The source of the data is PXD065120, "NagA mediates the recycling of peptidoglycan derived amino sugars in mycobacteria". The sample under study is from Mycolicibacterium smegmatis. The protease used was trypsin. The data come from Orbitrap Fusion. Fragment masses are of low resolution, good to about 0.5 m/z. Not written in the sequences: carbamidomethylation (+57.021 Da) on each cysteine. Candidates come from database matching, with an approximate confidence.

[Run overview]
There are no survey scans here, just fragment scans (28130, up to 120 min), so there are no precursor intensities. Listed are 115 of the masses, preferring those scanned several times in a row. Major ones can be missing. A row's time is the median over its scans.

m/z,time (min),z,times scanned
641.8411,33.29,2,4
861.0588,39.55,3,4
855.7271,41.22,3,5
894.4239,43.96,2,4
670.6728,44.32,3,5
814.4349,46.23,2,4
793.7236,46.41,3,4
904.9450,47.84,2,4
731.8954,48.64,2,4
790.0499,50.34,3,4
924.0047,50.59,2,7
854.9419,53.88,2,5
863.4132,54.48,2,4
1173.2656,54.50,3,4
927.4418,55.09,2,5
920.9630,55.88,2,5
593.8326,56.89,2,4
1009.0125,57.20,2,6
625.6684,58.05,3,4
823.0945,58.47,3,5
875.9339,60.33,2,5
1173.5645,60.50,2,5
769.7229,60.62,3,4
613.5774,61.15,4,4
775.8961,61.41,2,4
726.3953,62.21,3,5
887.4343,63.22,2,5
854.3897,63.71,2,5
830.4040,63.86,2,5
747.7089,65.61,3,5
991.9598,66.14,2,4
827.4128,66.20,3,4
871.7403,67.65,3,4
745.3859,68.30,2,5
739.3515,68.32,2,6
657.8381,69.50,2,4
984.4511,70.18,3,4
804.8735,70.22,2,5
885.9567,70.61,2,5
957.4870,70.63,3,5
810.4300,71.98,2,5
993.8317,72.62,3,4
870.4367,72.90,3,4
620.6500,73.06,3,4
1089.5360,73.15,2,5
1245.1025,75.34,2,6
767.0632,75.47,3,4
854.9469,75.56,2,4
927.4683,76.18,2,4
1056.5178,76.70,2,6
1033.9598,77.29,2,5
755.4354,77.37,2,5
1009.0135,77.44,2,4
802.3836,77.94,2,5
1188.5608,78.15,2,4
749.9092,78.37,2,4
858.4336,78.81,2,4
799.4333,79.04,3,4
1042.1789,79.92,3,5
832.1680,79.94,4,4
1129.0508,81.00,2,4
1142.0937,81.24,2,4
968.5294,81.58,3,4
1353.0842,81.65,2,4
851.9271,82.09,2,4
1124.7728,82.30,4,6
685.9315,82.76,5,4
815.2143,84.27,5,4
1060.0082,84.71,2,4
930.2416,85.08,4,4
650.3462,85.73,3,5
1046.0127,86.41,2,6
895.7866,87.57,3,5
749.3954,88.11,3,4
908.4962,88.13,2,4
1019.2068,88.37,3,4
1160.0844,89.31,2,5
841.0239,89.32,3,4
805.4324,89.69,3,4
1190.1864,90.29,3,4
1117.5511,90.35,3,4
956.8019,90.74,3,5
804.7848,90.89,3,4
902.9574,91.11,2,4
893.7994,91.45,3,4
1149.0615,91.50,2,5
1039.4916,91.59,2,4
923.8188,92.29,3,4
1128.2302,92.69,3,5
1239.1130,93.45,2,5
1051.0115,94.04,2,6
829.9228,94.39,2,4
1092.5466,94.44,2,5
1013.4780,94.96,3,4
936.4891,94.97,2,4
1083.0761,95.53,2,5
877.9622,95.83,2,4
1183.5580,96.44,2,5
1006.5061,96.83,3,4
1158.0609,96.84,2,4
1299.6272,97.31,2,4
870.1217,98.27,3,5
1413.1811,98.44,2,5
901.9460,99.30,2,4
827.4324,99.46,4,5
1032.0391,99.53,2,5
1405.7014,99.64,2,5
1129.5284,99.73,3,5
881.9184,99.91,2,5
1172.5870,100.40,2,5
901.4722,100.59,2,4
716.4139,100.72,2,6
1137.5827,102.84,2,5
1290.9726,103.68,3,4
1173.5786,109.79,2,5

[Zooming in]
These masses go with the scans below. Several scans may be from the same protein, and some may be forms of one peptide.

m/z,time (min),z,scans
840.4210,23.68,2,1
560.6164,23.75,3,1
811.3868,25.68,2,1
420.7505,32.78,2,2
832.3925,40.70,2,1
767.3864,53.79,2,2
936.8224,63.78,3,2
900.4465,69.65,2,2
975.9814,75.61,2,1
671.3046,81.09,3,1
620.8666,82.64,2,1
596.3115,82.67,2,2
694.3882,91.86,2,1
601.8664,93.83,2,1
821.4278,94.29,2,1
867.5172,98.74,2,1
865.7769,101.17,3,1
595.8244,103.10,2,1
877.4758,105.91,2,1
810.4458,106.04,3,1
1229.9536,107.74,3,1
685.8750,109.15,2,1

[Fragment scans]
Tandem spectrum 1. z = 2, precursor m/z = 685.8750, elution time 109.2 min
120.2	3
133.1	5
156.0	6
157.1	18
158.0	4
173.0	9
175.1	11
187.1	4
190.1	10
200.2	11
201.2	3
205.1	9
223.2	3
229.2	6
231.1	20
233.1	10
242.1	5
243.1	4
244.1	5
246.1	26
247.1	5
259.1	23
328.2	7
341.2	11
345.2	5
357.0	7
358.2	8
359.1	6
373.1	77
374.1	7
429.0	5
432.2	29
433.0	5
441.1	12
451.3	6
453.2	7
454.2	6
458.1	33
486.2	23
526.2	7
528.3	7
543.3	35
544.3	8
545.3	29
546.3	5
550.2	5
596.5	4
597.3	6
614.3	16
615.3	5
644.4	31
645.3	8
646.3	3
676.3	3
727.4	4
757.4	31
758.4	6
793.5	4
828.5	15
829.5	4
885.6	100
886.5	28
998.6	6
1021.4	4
Sequence: (-17.03)-QFNIGALVIGEAR 99%
Source protein: Cytosine deaminase (MSMEI_4569, I7GCP7)
Identified fragments: 157.1: y1-H2O, 175.1: y1, 229.2: y2-NH3, 231.1: a2, 242.1: b2-NH3, 246.1: y2, 259.1: b2, 345.2: a3, 358.2: y3-NH3, 373.1: b3, 374.1: b3 M+1, 432.2: y4, 433.0: y4 M+1, 458.1: a4, 486.2: b4, 526.2: b5-NH3, 528.3: y5-NH3, 543.3: b5, 544.3: b5 M+1, 545.3: y5, 546.3: y5 M+1, 597.3: b6-NH3, 614.3: b6, 615.3: b6 M+1, 644.4: y6, 645.3: y6 M+1, 727.4: b7, 757.4: y7, 758.4: y7 M+1, 828.5: y8, 829.5: y8 M+1, 885.6: y9, 886.5: y9 M+1, 998.6: y10

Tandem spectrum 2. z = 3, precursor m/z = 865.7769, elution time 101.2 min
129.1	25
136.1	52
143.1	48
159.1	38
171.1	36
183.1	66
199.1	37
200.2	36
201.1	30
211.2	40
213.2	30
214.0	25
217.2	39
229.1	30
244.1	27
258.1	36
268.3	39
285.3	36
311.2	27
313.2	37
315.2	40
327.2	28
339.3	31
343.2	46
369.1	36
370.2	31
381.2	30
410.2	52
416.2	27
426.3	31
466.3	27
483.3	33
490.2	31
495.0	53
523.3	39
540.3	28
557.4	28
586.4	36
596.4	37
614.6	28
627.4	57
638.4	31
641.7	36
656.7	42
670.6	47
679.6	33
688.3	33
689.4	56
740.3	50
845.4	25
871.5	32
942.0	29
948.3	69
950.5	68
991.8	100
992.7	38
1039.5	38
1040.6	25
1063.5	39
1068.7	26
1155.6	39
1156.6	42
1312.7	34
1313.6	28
Sequence: GLSEGGIPIGAALFSADGELLGSGHNR 90%
Source protein: Cytosine deaminase (MSMEI_4569, I7GCP7)
Identified fragments: 143.1: a2, 171.1: b2, 258.1: b3, 416.2: a5, 426.3: y3, 466.3: y4-NH3, 483.3: y4, 627.4: y6, 656.7: y13++, 740.3: y7, 991.8: y20++, 1039.5: y10, 1040.6: y10 M+1, 1312.7: y13, 1313.6: y13 M+1

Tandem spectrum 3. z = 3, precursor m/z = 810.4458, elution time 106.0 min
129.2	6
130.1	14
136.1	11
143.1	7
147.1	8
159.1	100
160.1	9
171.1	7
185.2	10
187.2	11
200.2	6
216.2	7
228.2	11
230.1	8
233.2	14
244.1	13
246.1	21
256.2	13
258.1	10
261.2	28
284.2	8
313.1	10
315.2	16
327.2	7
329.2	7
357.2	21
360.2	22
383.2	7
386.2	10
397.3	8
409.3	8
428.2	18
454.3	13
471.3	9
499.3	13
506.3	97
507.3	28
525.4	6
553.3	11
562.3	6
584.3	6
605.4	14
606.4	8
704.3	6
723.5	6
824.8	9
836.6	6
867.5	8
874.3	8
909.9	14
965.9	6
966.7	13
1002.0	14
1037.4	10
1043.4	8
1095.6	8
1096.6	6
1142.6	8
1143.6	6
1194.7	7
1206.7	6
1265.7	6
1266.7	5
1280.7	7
Sequence: LGWAALAVGTSHAVLDYVVPYVK 99%
Source protein: Acyl-CoA dehydrogenase (fadE24, I7FZC5)
Identified fragments: 129.2: y1-H2O, 130.1: y1-NH3, 136.1: immonium Y, 143.1: a2, 147.1: y1, 159.1: immonium W, 171.1: b2, 228.2: y2-H2O, 246.1: y2, 329.2: a3, 357.2: b3, 409.3: y3, 428.2: b4, 499.3: b5, 506.3: y4, 507.3: y4 M+1, 584.3: a6, 605.4: y5, 704.3: y6, 824.8: y15++, 867.5: y7, 874.3: y16++, 909.9: y17++, 965.9: y18++, 1002.0: y19++ or b20-H2O++, 1037.4: y20++, 1095.6: y9, 1096.6: y9 M+1, 1142.6: b22++, 1194.7: y10, 1265.7: y11, 1266.7: y11 M+1

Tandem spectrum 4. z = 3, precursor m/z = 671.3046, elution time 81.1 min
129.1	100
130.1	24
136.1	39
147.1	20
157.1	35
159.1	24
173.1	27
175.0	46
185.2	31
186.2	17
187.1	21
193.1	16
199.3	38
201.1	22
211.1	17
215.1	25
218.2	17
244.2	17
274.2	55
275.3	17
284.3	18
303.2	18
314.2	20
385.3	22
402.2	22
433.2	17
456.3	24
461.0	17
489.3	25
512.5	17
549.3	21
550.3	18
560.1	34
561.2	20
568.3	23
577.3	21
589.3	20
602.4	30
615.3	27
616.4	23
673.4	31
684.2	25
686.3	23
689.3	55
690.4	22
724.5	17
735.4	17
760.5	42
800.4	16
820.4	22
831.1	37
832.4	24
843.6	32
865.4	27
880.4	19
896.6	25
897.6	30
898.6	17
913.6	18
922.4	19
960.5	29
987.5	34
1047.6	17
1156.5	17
Sequence: AGSETDYGSAIEAAEAWQR 99%
Source protein: Phosphoribosyl isomerase A (priA, I7G8S0)
Identified fragments: 129.1: b2, 136.1: immonium Y, 157.1: y1-H2O, 159.1: immonium W, 175.0: y1, 303.2: y2, 489.3: y3, 560.1: y4, 689.3: y5, 690.4: y5 M+1, 724.5: b7, 760.5: y6, 960.5: y8

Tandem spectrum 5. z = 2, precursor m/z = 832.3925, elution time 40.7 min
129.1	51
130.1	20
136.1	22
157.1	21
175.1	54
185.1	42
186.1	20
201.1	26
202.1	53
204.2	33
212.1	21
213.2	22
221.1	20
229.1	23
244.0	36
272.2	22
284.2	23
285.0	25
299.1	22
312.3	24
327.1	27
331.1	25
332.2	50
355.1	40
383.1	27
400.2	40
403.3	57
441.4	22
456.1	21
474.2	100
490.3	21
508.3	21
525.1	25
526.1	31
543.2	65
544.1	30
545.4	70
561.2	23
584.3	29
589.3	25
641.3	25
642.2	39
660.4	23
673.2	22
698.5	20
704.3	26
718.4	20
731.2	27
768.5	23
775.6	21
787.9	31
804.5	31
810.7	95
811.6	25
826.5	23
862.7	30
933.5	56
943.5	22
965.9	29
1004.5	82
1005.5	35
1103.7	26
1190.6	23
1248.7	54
Sequence: (+42.01)-TSNESVATGATEAAGAGK 99%
Source protein: Phosphoribosyl isomerase A (priA, I7G8S0)
Identified fragments: 129.1: y1-H2O, 204.2: y2, 213.2: b2-H2O, 327.1: b3-H2O, 332.2: y4, 403.3: y5, 456.1: b4-H2O, 474.2: b4 or y6, 543.2: b5-H2O, 544.1: b5-H2O M+1, 561.2: b5, 642.2: b6-H2O, 660.4: b6 or y15++, 704.3: y8, 731.2: b7, 933.5: y11, 943.5: b10-NH3, 1004.5: y12, 1005.5: y12 M+1, 1103.7: y13, 1190.6: b12 or y14

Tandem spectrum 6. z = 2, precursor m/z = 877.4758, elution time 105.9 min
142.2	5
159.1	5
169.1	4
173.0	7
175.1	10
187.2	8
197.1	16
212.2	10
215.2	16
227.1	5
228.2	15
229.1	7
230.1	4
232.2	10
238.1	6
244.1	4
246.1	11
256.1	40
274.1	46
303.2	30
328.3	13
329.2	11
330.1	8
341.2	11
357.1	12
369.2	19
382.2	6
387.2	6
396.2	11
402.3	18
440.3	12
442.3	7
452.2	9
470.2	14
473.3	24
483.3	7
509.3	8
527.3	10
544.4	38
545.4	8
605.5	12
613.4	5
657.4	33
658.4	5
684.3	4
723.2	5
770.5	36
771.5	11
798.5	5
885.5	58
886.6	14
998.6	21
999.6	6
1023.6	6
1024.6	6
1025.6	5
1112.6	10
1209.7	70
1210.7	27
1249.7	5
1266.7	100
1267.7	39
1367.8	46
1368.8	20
Sequence: DGTLTGPNLDLLAAVAGR 99%
Source protein: Phosphoribosyl isomerase A (priA, I7G8S0)
Identified fragments: 173.0: b2, 175.1: y1, 215.2: y2-NH3, 232.2: y2, 246.1: a3, 256.1: b3-H2O, 274.1: b3, 303.2: y3, 369.2: b4-H2O, 387.2: b4, 402.3: y4, 470.2: b5-H2O, 473.3: y5, 527.3: b6-H2O or y6-NH3, 544.4: y6, 605.5: y12++, 657.4: y7, 658.4: y7 M+1, 684.3: y14++, 770.5: y8, 771.5: y8 M+1, 885.5: y9, 886.6: y9 M+1, 998.6: y10, 999.6: y10 M+1, 1112.6: y11, 1209.7: y12, 1249.7: y13-NH3, 1266.7: y13, 1267.7: y13 M+1, 1367.8: y14, 1368.8: y14 M+1

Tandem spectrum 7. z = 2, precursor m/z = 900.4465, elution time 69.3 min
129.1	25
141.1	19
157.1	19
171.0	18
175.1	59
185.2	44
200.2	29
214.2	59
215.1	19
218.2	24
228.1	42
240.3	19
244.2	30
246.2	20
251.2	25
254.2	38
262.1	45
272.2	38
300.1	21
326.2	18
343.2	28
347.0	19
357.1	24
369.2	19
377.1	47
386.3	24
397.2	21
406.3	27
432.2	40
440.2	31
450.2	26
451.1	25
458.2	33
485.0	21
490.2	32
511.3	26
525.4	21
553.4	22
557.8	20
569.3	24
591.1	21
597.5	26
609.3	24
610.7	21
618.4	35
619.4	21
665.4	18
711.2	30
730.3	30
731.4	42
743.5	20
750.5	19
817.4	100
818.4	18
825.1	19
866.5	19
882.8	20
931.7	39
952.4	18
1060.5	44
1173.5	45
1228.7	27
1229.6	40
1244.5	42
Sequence: VNIGTAALENPQWCAR 99%
Source protein: Phosphoribosyl isomerase A (priA, I7G8S0)
Identified fragments: 157.1: y1-H2O, 175.1: y1, 214.2: b2, 228.1: y2-H2O, 246.2: y2, 406.3: y3, 609.3: b7-H2O, 817.4: y6, 818.4: y6 M+1, 1060.5: y8, 1173.5: y9, 1244.5: y10

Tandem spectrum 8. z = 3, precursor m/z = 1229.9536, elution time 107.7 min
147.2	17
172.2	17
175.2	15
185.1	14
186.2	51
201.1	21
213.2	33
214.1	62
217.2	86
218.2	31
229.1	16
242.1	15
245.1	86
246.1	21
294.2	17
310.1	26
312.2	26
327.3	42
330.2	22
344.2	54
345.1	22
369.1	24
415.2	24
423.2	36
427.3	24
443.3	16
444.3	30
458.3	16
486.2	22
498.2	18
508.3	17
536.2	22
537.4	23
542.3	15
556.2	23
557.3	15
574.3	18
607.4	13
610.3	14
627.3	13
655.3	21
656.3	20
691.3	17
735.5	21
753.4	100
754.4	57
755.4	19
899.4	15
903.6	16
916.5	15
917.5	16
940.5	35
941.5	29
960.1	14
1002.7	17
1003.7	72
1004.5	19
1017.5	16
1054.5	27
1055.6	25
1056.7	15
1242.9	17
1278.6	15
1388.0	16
Sequence: MIVETVNEFAAEILRPAAEEADEAATYPPDLIAK 90%
Source protein: Acyl-CoA dehydrogenase (fadE24, I7FZC5)
Identified fragments: 147.2: y1, 217.2: a2, 218.2: y2, 245.1: b2, 344.2: b3, 427.3: y4-NH3, 444.3: y4, 542.3: y5-NH3, 556.2: b5-H2O, 574.3: b5, 655.3: b6-H2O, 735.5: y7-H2O, 753.4: y7, 754.4: y7 M+1, 899.4: b8-NH3 or y8-NH3, 916.5: y8, 1017.5: y9

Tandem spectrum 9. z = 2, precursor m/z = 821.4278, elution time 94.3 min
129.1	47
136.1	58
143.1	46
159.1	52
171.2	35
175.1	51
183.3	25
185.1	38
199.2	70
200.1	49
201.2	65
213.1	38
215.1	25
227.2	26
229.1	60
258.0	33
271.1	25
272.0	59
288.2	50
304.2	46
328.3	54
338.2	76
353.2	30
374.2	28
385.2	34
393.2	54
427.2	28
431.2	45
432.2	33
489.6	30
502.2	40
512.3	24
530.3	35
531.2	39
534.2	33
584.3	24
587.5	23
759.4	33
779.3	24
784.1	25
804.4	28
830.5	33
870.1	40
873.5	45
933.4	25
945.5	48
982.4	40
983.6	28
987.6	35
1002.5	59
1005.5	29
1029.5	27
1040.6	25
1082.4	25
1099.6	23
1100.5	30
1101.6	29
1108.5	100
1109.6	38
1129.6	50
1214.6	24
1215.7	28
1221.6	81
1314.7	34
Sequence: YTGVLYDALDVGSLR 99%
Source protein: UPF0246 protein (MSMEI_3419, I7G302)
Identified fragments: 175.1: y1, 271.1: y2-NH3, 288.2: y2, 304.2: b3-H2O, 393.2: a4, 531.2: y5, 534.2: b5, 759.4: y7, 830.5: y8, 945.5: y9, 1108.5: y10, 1109.6: y10 M+1, 1221.6: y11

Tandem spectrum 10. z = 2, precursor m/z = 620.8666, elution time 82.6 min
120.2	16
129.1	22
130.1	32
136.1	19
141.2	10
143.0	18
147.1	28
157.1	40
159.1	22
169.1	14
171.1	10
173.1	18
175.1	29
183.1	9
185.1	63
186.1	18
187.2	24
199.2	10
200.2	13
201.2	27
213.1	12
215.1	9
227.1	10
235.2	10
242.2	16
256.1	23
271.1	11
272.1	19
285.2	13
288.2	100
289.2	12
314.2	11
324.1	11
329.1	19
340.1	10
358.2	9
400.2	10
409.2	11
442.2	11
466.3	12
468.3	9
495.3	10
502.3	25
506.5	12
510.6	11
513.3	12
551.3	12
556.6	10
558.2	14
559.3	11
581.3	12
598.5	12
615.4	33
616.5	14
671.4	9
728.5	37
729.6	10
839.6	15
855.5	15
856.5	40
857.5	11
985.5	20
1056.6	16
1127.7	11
Sequence: LAAEQLIVDLR 99%
Source protein: UPF0246 protein (MSMEI_3419, I7G302)
Identified fragments: 157.1: a2, 175.1: y1, 185.1: b2, 256.1: b3, 271.1: y2-NH3, 288.2: y2, 495.3: b5-H2O, 502.3: y4, 513.3: b5, 615.4: y5, 616.5: y5 M+1, 728.5: y6, 729.6: y6 M+1, 856.5: y7, 857.5: y7 M+1, 985.5: y8, 1056.6: y9, 1127.7: y10

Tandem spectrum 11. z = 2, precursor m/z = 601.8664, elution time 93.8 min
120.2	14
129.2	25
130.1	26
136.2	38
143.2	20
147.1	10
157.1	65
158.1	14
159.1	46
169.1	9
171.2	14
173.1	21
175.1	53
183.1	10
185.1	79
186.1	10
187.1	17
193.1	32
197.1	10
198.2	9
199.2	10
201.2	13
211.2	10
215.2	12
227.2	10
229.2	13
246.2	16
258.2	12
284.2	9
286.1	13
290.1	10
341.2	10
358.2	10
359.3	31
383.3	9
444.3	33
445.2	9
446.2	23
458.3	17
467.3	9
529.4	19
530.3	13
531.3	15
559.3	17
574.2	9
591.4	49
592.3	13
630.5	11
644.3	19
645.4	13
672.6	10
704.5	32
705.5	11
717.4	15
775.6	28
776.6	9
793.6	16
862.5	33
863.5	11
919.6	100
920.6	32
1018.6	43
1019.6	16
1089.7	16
Sequence: LAVGSALFGLVR 99%
Source protein: UPF0246 protein (MSMEI_3419, I7G302)
Identified fragments: 120.2: immonium F, 157.1: a2 or y1-H2O, 175.1: y1, 185.1: b2, 284.2: b3, 341.2: b4, 444.3: y4, 445.2: y4 M+1, 591.4: y5, 592.3: y5 M+1, 704.5: y6, 705.5: y6 M+1, 775.6: y7, 776.6: y7 M+1, 862.5: y8, 863.5: y8 M+1, 919.6: y9, 920.6: y9 M+1, 1018.6: y10, 1019.6: y10 M+1, 1089.7: y11

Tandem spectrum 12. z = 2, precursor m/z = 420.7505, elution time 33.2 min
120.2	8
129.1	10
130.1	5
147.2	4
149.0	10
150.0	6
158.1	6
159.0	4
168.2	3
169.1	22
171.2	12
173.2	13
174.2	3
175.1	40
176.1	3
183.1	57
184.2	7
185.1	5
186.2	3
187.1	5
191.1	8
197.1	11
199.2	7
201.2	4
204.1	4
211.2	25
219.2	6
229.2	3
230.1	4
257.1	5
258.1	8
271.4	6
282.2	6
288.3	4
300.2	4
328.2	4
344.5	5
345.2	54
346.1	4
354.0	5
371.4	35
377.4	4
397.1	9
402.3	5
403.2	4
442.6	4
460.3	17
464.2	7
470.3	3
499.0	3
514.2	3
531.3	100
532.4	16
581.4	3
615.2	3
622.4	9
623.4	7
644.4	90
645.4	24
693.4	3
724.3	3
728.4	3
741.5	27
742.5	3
Sequence: AADIVPVR 60%
Source protein: Primosomal protein (MSMEI_1644, I7G4K7), if the peptide is right
Identified fragments: 158.1: y1-NH3, 175.1: y1, 230.1: a3, 258.1: b3, 371.4: y3

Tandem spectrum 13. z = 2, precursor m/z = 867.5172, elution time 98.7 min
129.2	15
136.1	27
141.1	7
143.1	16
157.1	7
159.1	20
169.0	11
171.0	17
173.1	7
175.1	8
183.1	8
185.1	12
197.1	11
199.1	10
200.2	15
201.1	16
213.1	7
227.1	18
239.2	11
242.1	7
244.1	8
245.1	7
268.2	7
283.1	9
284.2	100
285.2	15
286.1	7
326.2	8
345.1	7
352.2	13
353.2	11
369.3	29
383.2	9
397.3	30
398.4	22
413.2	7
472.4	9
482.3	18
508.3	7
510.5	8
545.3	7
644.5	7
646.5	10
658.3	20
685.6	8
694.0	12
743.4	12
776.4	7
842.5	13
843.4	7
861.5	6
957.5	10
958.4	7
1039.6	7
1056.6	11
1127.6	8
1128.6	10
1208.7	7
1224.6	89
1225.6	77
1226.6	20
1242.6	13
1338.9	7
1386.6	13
Sequence: GLILLPAVDVVNGQAVR 99%
Source protein: Phosphoribosyl isomerase A (priA, I7G8S0)
Identified fragments: 143.1: a2, 157.1: y1-H2O, 171.0: b2, 175.1: y1, 284.2: b3, 345.1: y3, 369.3: a4, 397.3: b4, 482.3: a5, 510.5: b5, 743.4: y7, 842.5: y8, 843.4: y8 M+1, 957.5: y9, 958.4: y9 M+1, 1039.6: y10-NH3, 1056.6: y10, 1127.6: y11, 1224.6: y12, 1225.6: y12 M+1

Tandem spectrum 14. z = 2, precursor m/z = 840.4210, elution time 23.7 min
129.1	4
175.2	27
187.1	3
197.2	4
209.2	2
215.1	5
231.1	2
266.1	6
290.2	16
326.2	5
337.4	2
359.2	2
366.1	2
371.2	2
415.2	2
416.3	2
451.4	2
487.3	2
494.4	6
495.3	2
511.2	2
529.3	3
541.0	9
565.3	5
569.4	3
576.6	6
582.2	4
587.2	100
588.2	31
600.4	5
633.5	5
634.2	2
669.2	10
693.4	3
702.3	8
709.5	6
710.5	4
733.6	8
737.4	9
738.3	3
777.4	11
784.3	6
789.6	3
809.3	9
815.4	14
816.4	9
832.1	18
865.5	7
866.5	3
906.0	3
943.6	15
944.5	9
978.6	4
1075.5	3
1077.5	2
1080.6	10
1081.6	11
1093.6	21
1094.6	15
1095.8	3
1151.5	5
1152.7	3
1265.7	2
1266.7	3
Sequence: LTEANAHKLDPAEDR 99%
Source protein: Primosomal protein (MSMEI_1644, I7G4K7)
Identified fragments: 175.2: y1, 187.1: a2, 197.2: b2-H2O, 215.1: b2, 290.2: y2, 326.2: b3-H2O, 415.2: b4, 511.2: b5-H2O, 529.3: b5, 541.0: y9++, 587.2: y5, 588.2: y5 M+1, 600.4: b6, 633.5: y11++, 669.2: y12++, 702.3: y6, 709.5: a7, 733.6: y13++, 737.4: b7, 738.3: b7 M+1, 815.4: y7, 816.4: y7 M+1, 865.5: b8, 866.5: b8 M+1, 943.6: y8, 944.5: y8 M+1, 978.6: b9, 1075.5: b10-H2O, 1080.6: y9, 1093.6: b10, 1094.6: b10 M+1, 1151.5: y10, 1152.7: y10 M+1, 1265.7: y11

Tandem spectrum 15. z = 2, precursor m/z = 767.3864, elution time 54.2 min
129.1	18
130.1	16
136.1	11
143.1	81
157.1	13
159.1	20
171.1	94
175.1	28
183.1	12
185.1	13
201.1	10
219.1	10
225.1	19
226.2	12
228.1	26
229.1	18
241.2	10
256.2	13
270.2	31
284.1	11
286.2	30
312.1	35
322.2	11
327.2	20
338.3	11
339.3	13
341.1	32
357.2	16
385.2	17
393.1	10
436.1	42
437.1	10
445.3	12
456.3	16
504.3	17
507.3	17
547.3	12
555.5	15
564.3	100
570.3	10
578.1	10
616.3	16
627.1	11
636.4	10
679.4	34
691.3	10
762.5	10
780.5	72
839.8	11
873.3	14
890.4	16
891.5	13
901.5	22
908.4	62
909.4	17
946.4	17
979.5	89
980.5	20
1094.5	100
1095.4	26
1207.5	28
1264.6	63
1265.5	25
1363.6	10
Sequence: VAVGLDAQTDGAGGFR 99%
Source protein: Phosphoribosyl isomerase A (priA, I7G8S0)
Identified fragments: 143.1: a2, 157.1: y1-H2O, 171.1: b2, 175.1: y1, 270.2: b3, 322.2: y2, 327.2: b4, 436.1: y4, 437.1: y4 M+1, 507.3: y5, 547.3: y6-NH3, 564.3: y6, 679.4: y7, 780.5: y8, 908.4: y9, 909.4: y9 M+1, 979.5: y10, 980.5: y10 M+1, 1094.5: y11, 1095.4: y11 M+1, 1207.5: y12, 1264.6: y13, 1265.5: y13 M+1, 1363.6: y14

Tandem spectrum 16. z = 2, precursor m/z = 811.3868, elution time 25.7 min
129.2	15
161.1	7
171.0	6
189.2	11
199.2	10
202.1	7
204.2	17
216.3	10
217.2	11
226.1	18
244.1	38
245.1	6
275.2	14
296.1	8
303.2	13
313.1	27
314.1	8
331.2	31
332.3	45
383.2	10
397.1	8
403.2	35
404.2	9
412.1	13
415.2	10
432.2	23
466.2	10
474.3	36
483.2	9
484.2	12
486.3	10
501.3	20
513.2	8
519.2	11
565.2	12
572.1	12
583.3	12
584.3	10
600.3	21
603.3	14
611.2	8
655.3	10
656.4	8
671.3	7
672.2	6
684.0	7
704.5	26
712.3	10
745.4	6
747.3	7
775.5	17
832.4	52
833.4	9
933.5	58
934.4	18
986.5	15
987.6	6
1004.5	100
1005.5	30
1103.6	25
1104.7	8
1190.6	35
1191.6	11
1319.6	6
Against scan 5, the neutral mass is about 42.01 Da lighter. Shared peaks include scan 5's y2, y4, y5, y8, y11, y12 and y13. Shifted by that mass: scan 5's b5 to 519.2.
Sequence: TSNESVATGATEAAGAGK 99%
Source protein: Phosphoribosyl isomerase A (priA, I7G8S0)
Identified fragments: 129.2: y1-H2O, 161.1: a2, 171.0: b2-H2O, 189.2: b2, 204.2: y2, 275.2: y3 or a3, 303.2: b3, 332.3: y4, 403.2: y5, 415.2: b4-NH3, 432.2: b4, 474.3: y6, 501.3: b5-H2O, 519.2: b5, 600.3: b6-H2O, 603.3: y7, 671.3: b7-H2O, 704.5: y8, 775.5: y9, 832.4: y10, 833.4: y10 M+1, 933.5: y11, 934.4: y11 M+1, 986.5: y12-H2O, 1004.5: y12, 1005.5: y12 M+1, 1103.6: y13, 1104.7: y13 M+1, 1190.6: y14, 1191.6: y14 M+1

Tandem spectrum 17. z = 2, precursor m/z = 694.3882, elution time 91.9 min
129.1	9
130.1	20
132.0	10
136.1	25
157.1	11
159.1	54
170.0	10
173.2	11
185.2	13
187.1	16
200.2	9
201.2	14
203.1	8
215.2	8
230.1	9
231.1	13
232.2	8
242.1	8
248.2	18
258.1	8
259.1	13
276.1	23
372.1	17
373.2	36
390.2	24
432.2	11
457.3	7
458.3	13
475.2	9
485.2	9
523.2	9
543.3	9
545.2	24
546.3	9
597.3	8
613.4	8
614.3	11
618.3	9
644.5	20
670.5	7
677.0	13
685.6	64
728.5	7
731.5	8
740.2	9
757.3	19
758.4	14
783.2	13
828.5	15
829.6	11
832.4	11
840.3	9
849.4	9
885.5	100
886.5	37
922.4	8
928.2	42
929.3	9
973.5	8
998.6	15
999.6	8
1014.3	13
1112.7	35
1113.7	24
Against scan 1, the neutral mass is about 17.03 Da heavier. Shared peaks include that scan's y4, y5, y6, y7, y8, y9 and y10. Shifted by that mass: scan 1's b2 to 276.1, b3 to 390.2.
Sequence: QFNIGALVIGEAR 99%
Source protein: Cytosine deaminase (MSMEI_4569, I7GCP7)
Identified fragments: 157.1: y1-H2O, 248.2: a2, 258.1: b2-H2O, 259.1: b2-NH3, 276.1: b2, 372.1: b3-H2O, 373.2: b3-NH3, 390.2: b3, 432.2: y4, 475.2: a4, 485.2: b4-H2O, 543.3: b5-NH3, 545.2: y5, 546.3: y5 M+1, 613.4: b6-H2O, 614.3: b6-NH3, 644.5: y6, 685.6: parent-H2O++, 757.3: y7, 828.5: y8, 885.5: y9, 886.5: y9 M+1, 998.6: y10, 999.6: y10 M+1, 1112.7: y11, 1113.7: y11 M+1

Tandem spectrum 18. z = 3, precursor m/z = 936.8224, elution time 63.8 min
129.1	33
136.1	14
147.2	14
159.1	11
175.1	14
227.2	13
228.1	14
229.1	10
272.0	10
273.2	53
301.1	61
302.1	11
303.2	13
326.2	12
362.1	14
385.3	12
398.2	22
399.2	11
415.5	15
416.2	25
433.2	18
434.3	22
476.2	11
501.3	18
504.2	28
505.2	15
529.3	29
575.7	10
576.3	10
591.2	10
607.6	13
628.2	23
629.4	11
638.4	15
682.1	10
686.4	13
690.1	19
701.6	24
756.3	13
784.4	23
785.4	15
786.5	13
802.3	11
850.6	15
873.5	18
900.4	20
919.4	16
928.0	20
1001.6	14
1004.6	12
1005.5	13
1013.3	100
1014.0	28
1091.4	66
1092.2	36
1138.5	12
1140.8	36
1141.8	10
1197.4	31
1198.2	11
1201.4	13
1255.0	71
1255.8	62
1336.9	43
Sequence: HYDLVGVPEVVAEKPTEDSVEALRR 90%
Source protein: Primosomal protein (MSMEI_1644, I7G4K7)
Identified fragments: 136.1: immonium Y, 175.1: y1, 273.2: a2, 301.1: b2, 398.2: b3-H2O, 416.2: b3, 529.3: b4, 628.2: b5, 629.4: b5 M+1, 784.4: b7, 785.4: b7 M+1, 850.6: y15++, 900.4: y16++, 1013.3: y18++, 1091.4: y20++, 1138.5: b21-H2O++, 1140.8: y21++, 1197.4: y22++, 1255.0: y23++

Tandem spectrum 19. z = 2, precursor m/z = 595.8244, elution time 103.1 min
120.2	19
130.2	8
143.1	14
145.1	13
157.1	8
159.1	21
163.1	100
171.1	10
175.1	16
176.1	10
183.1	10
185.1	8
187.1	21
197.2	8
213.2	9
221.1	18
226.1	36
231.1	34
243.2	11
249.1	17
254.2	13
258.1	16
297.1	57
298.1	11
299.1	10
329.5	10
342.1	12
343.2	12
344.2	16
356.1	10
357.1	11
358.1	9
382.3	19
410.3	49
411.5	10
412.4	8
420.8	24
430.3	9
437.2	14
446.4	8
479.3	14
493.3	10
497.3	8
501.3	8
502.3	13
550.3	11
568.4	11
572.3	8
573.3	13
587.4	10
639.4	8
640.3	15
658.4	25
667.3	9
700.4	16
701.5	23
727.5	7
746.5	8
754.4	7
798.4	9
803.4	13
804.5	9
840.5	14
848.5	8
Sequence: FTLPQALSAVSG 90%
Source protein: Phosphoribosyl isomerase A (priA, I7G8S0)
Identified fragments: 145.1: y2-H2O, 163.1: y2, 221.1: a2, 231.1: b2-H2O, 249.1: b2, 344.2: b3-H2O, 640.3: b6-H2O, 658.4: b6, 754.4: b7-NH3, 840.5: b8-H2O

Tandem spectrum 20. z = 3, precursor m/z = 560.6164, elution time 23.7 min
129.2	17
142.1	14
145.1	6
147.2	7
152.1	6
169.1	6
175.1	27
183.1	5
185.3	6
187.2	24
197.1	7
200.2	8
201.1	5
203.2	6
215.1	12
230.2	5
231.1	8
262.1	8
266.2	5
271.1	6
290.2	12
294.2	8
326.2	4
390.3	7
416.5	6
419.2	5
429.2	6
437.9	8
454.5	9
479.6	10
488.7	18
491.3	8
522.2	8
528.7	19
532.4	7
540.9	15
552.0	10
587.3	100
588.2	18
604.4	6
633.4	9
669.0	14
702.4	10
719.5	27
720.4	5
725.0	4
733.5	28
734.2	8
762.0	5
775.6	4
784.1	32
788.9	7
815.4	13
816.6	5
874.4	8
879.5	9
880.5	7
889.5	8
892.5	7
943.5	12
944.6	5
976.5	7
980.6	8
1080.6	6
The same neutral mass as scan 14, in a different charge state and at about the same time. Shared peaks include that scan's y6, y7, y8, y9, y9++, y11++, y12++ and y13++.
Sequence: LTEANAHKLDPAEDR 99%
Source protein: Primosomal protein (MSMEI_1644, I7G4K7)
Identified fragments: 175.1: y1, 187.2: a2, 197.1: b2-H2O, 215.1: b2, 290.2: y2, 294.2: y5++, 326.2: b3-H2O, 419.2: y3, 540.9: y9++, 587.3: y5, 588.2: y5 M+1, 633.4: y11++, 669.0: y12++, 702.4: y6, 733.5: y13++, 784.1: y14++, 815.4: y7, 816.6: y7 M+1, 943.5: y8, 944.6: y8 M+1, 1080.6: y9

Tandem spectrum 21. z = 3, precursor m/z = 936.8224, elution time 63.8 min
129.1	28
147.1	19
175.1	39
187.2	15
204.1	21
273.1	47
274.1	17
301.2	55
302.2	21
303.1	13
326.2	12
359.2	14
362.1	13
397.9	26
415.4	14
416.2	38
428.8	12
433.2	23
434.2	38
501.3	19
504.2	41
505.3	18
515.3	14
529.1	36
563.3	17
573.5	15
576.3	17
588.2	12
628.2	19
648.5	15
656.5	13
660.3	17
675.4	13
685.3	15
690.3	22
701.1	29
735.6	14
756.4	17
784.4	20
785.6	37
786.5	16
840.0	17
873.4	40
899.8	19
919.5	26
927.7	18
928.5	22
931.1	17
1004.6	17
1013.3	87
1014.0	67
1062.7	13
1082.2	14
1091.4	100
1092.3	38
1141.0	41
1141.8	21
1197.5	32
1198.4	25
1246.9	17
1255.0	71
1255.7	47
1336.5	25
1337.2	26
The same precursor as scan 18 and at about the same time. Recurring here: that scan's b5, b7, y1, y18++, y20++, y21++, y22++ and y23++.
Sequence: HYDLVGVPEVVAEKPTEDSVEALRR 99%
Source protein: Primosomal protein (MSMEI_1644, I7G4K7)
Identified fragments: 175.1: y1, 273.1: a2, 301.2: b2, 416.2: b3, 501.3: a4, 515.3: y4, 529.1: b4, 628.2: b5, 685.3: b6, 701.1: y12++, 756.4: a7 or y13-H2O++, 784.4: b7, 928.5: y8-NH3, 931.1: parent-H2O+++, 1013.3: y18++, 1062.7: y19++, 1082.2: y20-H2O++, 1091.4: y20++, 1141.0: y21++, 1197.5: y22++, 1255.0: y23++, 1255.7: y11-NH3, 1336.5: y24++

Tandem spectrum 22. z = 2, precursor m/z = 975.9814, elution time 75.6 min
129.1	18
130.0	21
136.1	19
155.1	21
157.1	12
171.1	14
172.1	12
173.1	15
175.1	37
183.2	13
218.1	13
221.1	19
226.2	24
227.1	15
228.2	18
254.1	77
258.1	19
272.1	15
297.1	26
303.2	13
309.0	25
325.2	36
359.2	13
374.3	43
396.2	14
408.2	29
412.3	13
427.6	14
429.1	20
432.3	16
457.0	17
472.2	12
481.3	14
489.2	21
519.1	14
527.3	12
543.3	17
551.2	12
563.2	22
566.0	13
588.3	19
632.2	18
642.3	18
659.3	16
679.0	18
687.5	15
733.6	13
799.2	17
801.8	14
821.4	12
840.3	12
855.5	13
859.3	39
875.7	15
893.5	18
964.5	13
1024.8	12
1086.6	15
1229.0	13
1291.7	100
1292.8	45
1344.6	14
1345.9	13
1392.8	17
Sequence: AYPGVATPTEAFSAVDAGAR 99%
Source protein: 2-dehydro-3-deoxy-6-phosphogalactonate aldolase (MSMEG_6176, A0R5F8)
Identified fragments: 136.1: immonium Y, 157.1: y1-H2O, 175.1: y1, 228.2: y2-H2O, 303.2: y3, 374.3: y4, 472.2: y5-NH3, 489.2: y5, 588.3: y6, 642.3: b7-H2O or y7-NH3, 659.3: y7, 859.3: y18++, 893.5: y9, 964.5: y10, 1291.7: y13, 1392.8: y14

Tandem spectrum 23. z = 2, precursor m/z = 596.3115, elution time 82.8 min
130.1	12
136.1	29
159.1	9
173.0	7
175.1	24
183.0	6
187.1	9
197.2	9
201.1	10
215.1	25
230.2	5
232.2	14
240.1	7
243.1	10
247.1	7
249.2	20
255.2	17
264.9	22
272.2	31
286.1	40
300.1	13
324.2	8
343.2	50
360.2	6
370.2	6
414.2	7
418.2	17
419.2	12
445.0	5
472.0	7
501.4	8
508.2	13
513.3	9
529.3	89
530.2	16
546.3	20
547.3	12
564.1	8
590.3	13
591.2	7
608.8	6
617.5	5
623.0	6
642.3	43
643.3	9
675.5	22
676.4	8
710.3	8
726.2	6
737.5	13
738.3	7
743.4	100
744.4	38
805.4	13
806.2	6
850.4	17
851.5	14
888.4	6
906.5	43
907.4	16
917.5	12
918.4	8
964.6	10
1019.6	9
Sequence: GDLYTLWAPR 99%
Source protein: Primosomal protein (MSMEI_1644, I7G4K7)
Identified fragments: 136.1: immonium Y, 159.1: immonium W, 173.0: b2, 175.1: y1, 255.2: y2-NH3, 272.2: y2, 286.1: b3, 343.2: y3, 529.3: y4, 530.2: y4 M+1, 642.3: y5, 643.3: y5 M+1, 743.4: y6, 744.4: y6 M+1, 888.4: y7-H2O, 906.5: y7, 907.4: y7 M+1, 1019.6: y8

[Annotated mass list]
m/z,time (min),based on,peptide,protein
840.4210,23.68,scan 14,LTEANAHKLDPAEDR,Primosomal protein (I7G4K7)
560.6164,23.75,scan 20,LTEANAHKLDPAEDR,Primosomal protein (I7G4K7)
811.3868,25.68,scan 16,TSNESVATGATEAAGAGK,priA
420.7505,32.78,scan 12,AADIVPVR (uncertain),"Primosomal protein (I7G4K7), if the peptide is right"
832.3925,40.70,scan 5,(+42.01)-TSNESVATGATEAAGAGK,priA
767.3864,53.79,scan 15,VAVGLDAQTDGAGGFR,priA
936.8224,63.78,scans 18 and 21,HYDLVGVPEVVAEKPTEDSVEALRR,Primosomal protein (I7G4K7)
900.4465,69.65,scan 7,VNIGTAALENPQWCAR,priA
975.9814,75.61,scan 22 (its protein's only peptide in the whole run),AYPGVATPTEAFSAVDAGAR,2-dehydro-3-deoxy-6-phosphogalactonate aldolase (A0R5F8) (rests on one peptide)
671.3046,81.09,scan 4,AGSETDYGSAIEAAEAWQR,priA
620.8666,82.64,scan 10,LAAEQLIVDLR,UPF0246 protein (I7G302)
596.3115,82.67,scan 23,GDLYTLWAPR,Primosomal protein (I7G4K7)
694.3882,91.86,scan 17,QFNIGALVIGEAR,Cytosine deaminase (I7GCP7)
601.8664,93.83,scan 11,LAVGSALFGLVR,UPF0246 protein (I7G302)
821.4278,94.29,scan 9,YTGVLYDALDVGSLR,UPF0246 protein (I7G302)
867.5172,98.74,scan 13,GLILLPAVDVVNGQAVR,priA
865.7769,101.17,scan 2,GLSEGGIPIGAALFSADGELLGSGHNR,Cytosine deaminase (I7GCP7)
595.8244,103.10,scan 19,FTLPQALSAVSG,priA
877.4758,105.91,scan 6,DGTLTGPNLDLLAAVAGR,priA
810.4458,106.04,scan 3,LGWAALAVGTSHAVLDYVVPYVK,fadE24
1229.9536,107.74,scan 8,MIVETVNEFAAEILRPAAEEADEAATYPPDLIAK,fadE24
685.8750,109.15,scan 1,(-17.03)-QFNIGALVIGEAR,Cytosine deaminase (I7GCP7)

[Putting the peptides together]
- Scans 1, 2 and 17: 2 peptides of Cytosine deaminase (MSMEI_4569, I7GCP7). These scans cover residues 25-51 and 97-109 of its 154 residues.
- Scans 3 and 8: 2 peptides of Acyl-CoA dehydrogenase (fadE24, I7FZC5). These scans cover residues 112-145 and 341-363 of its 465 residues.
- Scans 4, 5, 6, 7, 13, 15, 16 and 19: 7 peptides of Phosphoribosyl isomerase A (priA, I7G8S0). These scans cover residues 2-19, 21-37, 43-61, 119-134, 143-158, 194-211 and 253-264 of its 264 residues.
- Scans 9, 10 and 11: 3 peptides of UPF0246 protein (MSMEI_3419, I7G302). These scans cover residues 83-97, 108-119 and 156-166 of its 248 residues.
- Scans 14, 18, 20, 21 and 23: 3 peptides of Primosomal protein (MSMEI_1644, I7G4K7). These scans cover residues 15-24 and 72-111 of its 431 residues. Scan 12 may belong here too.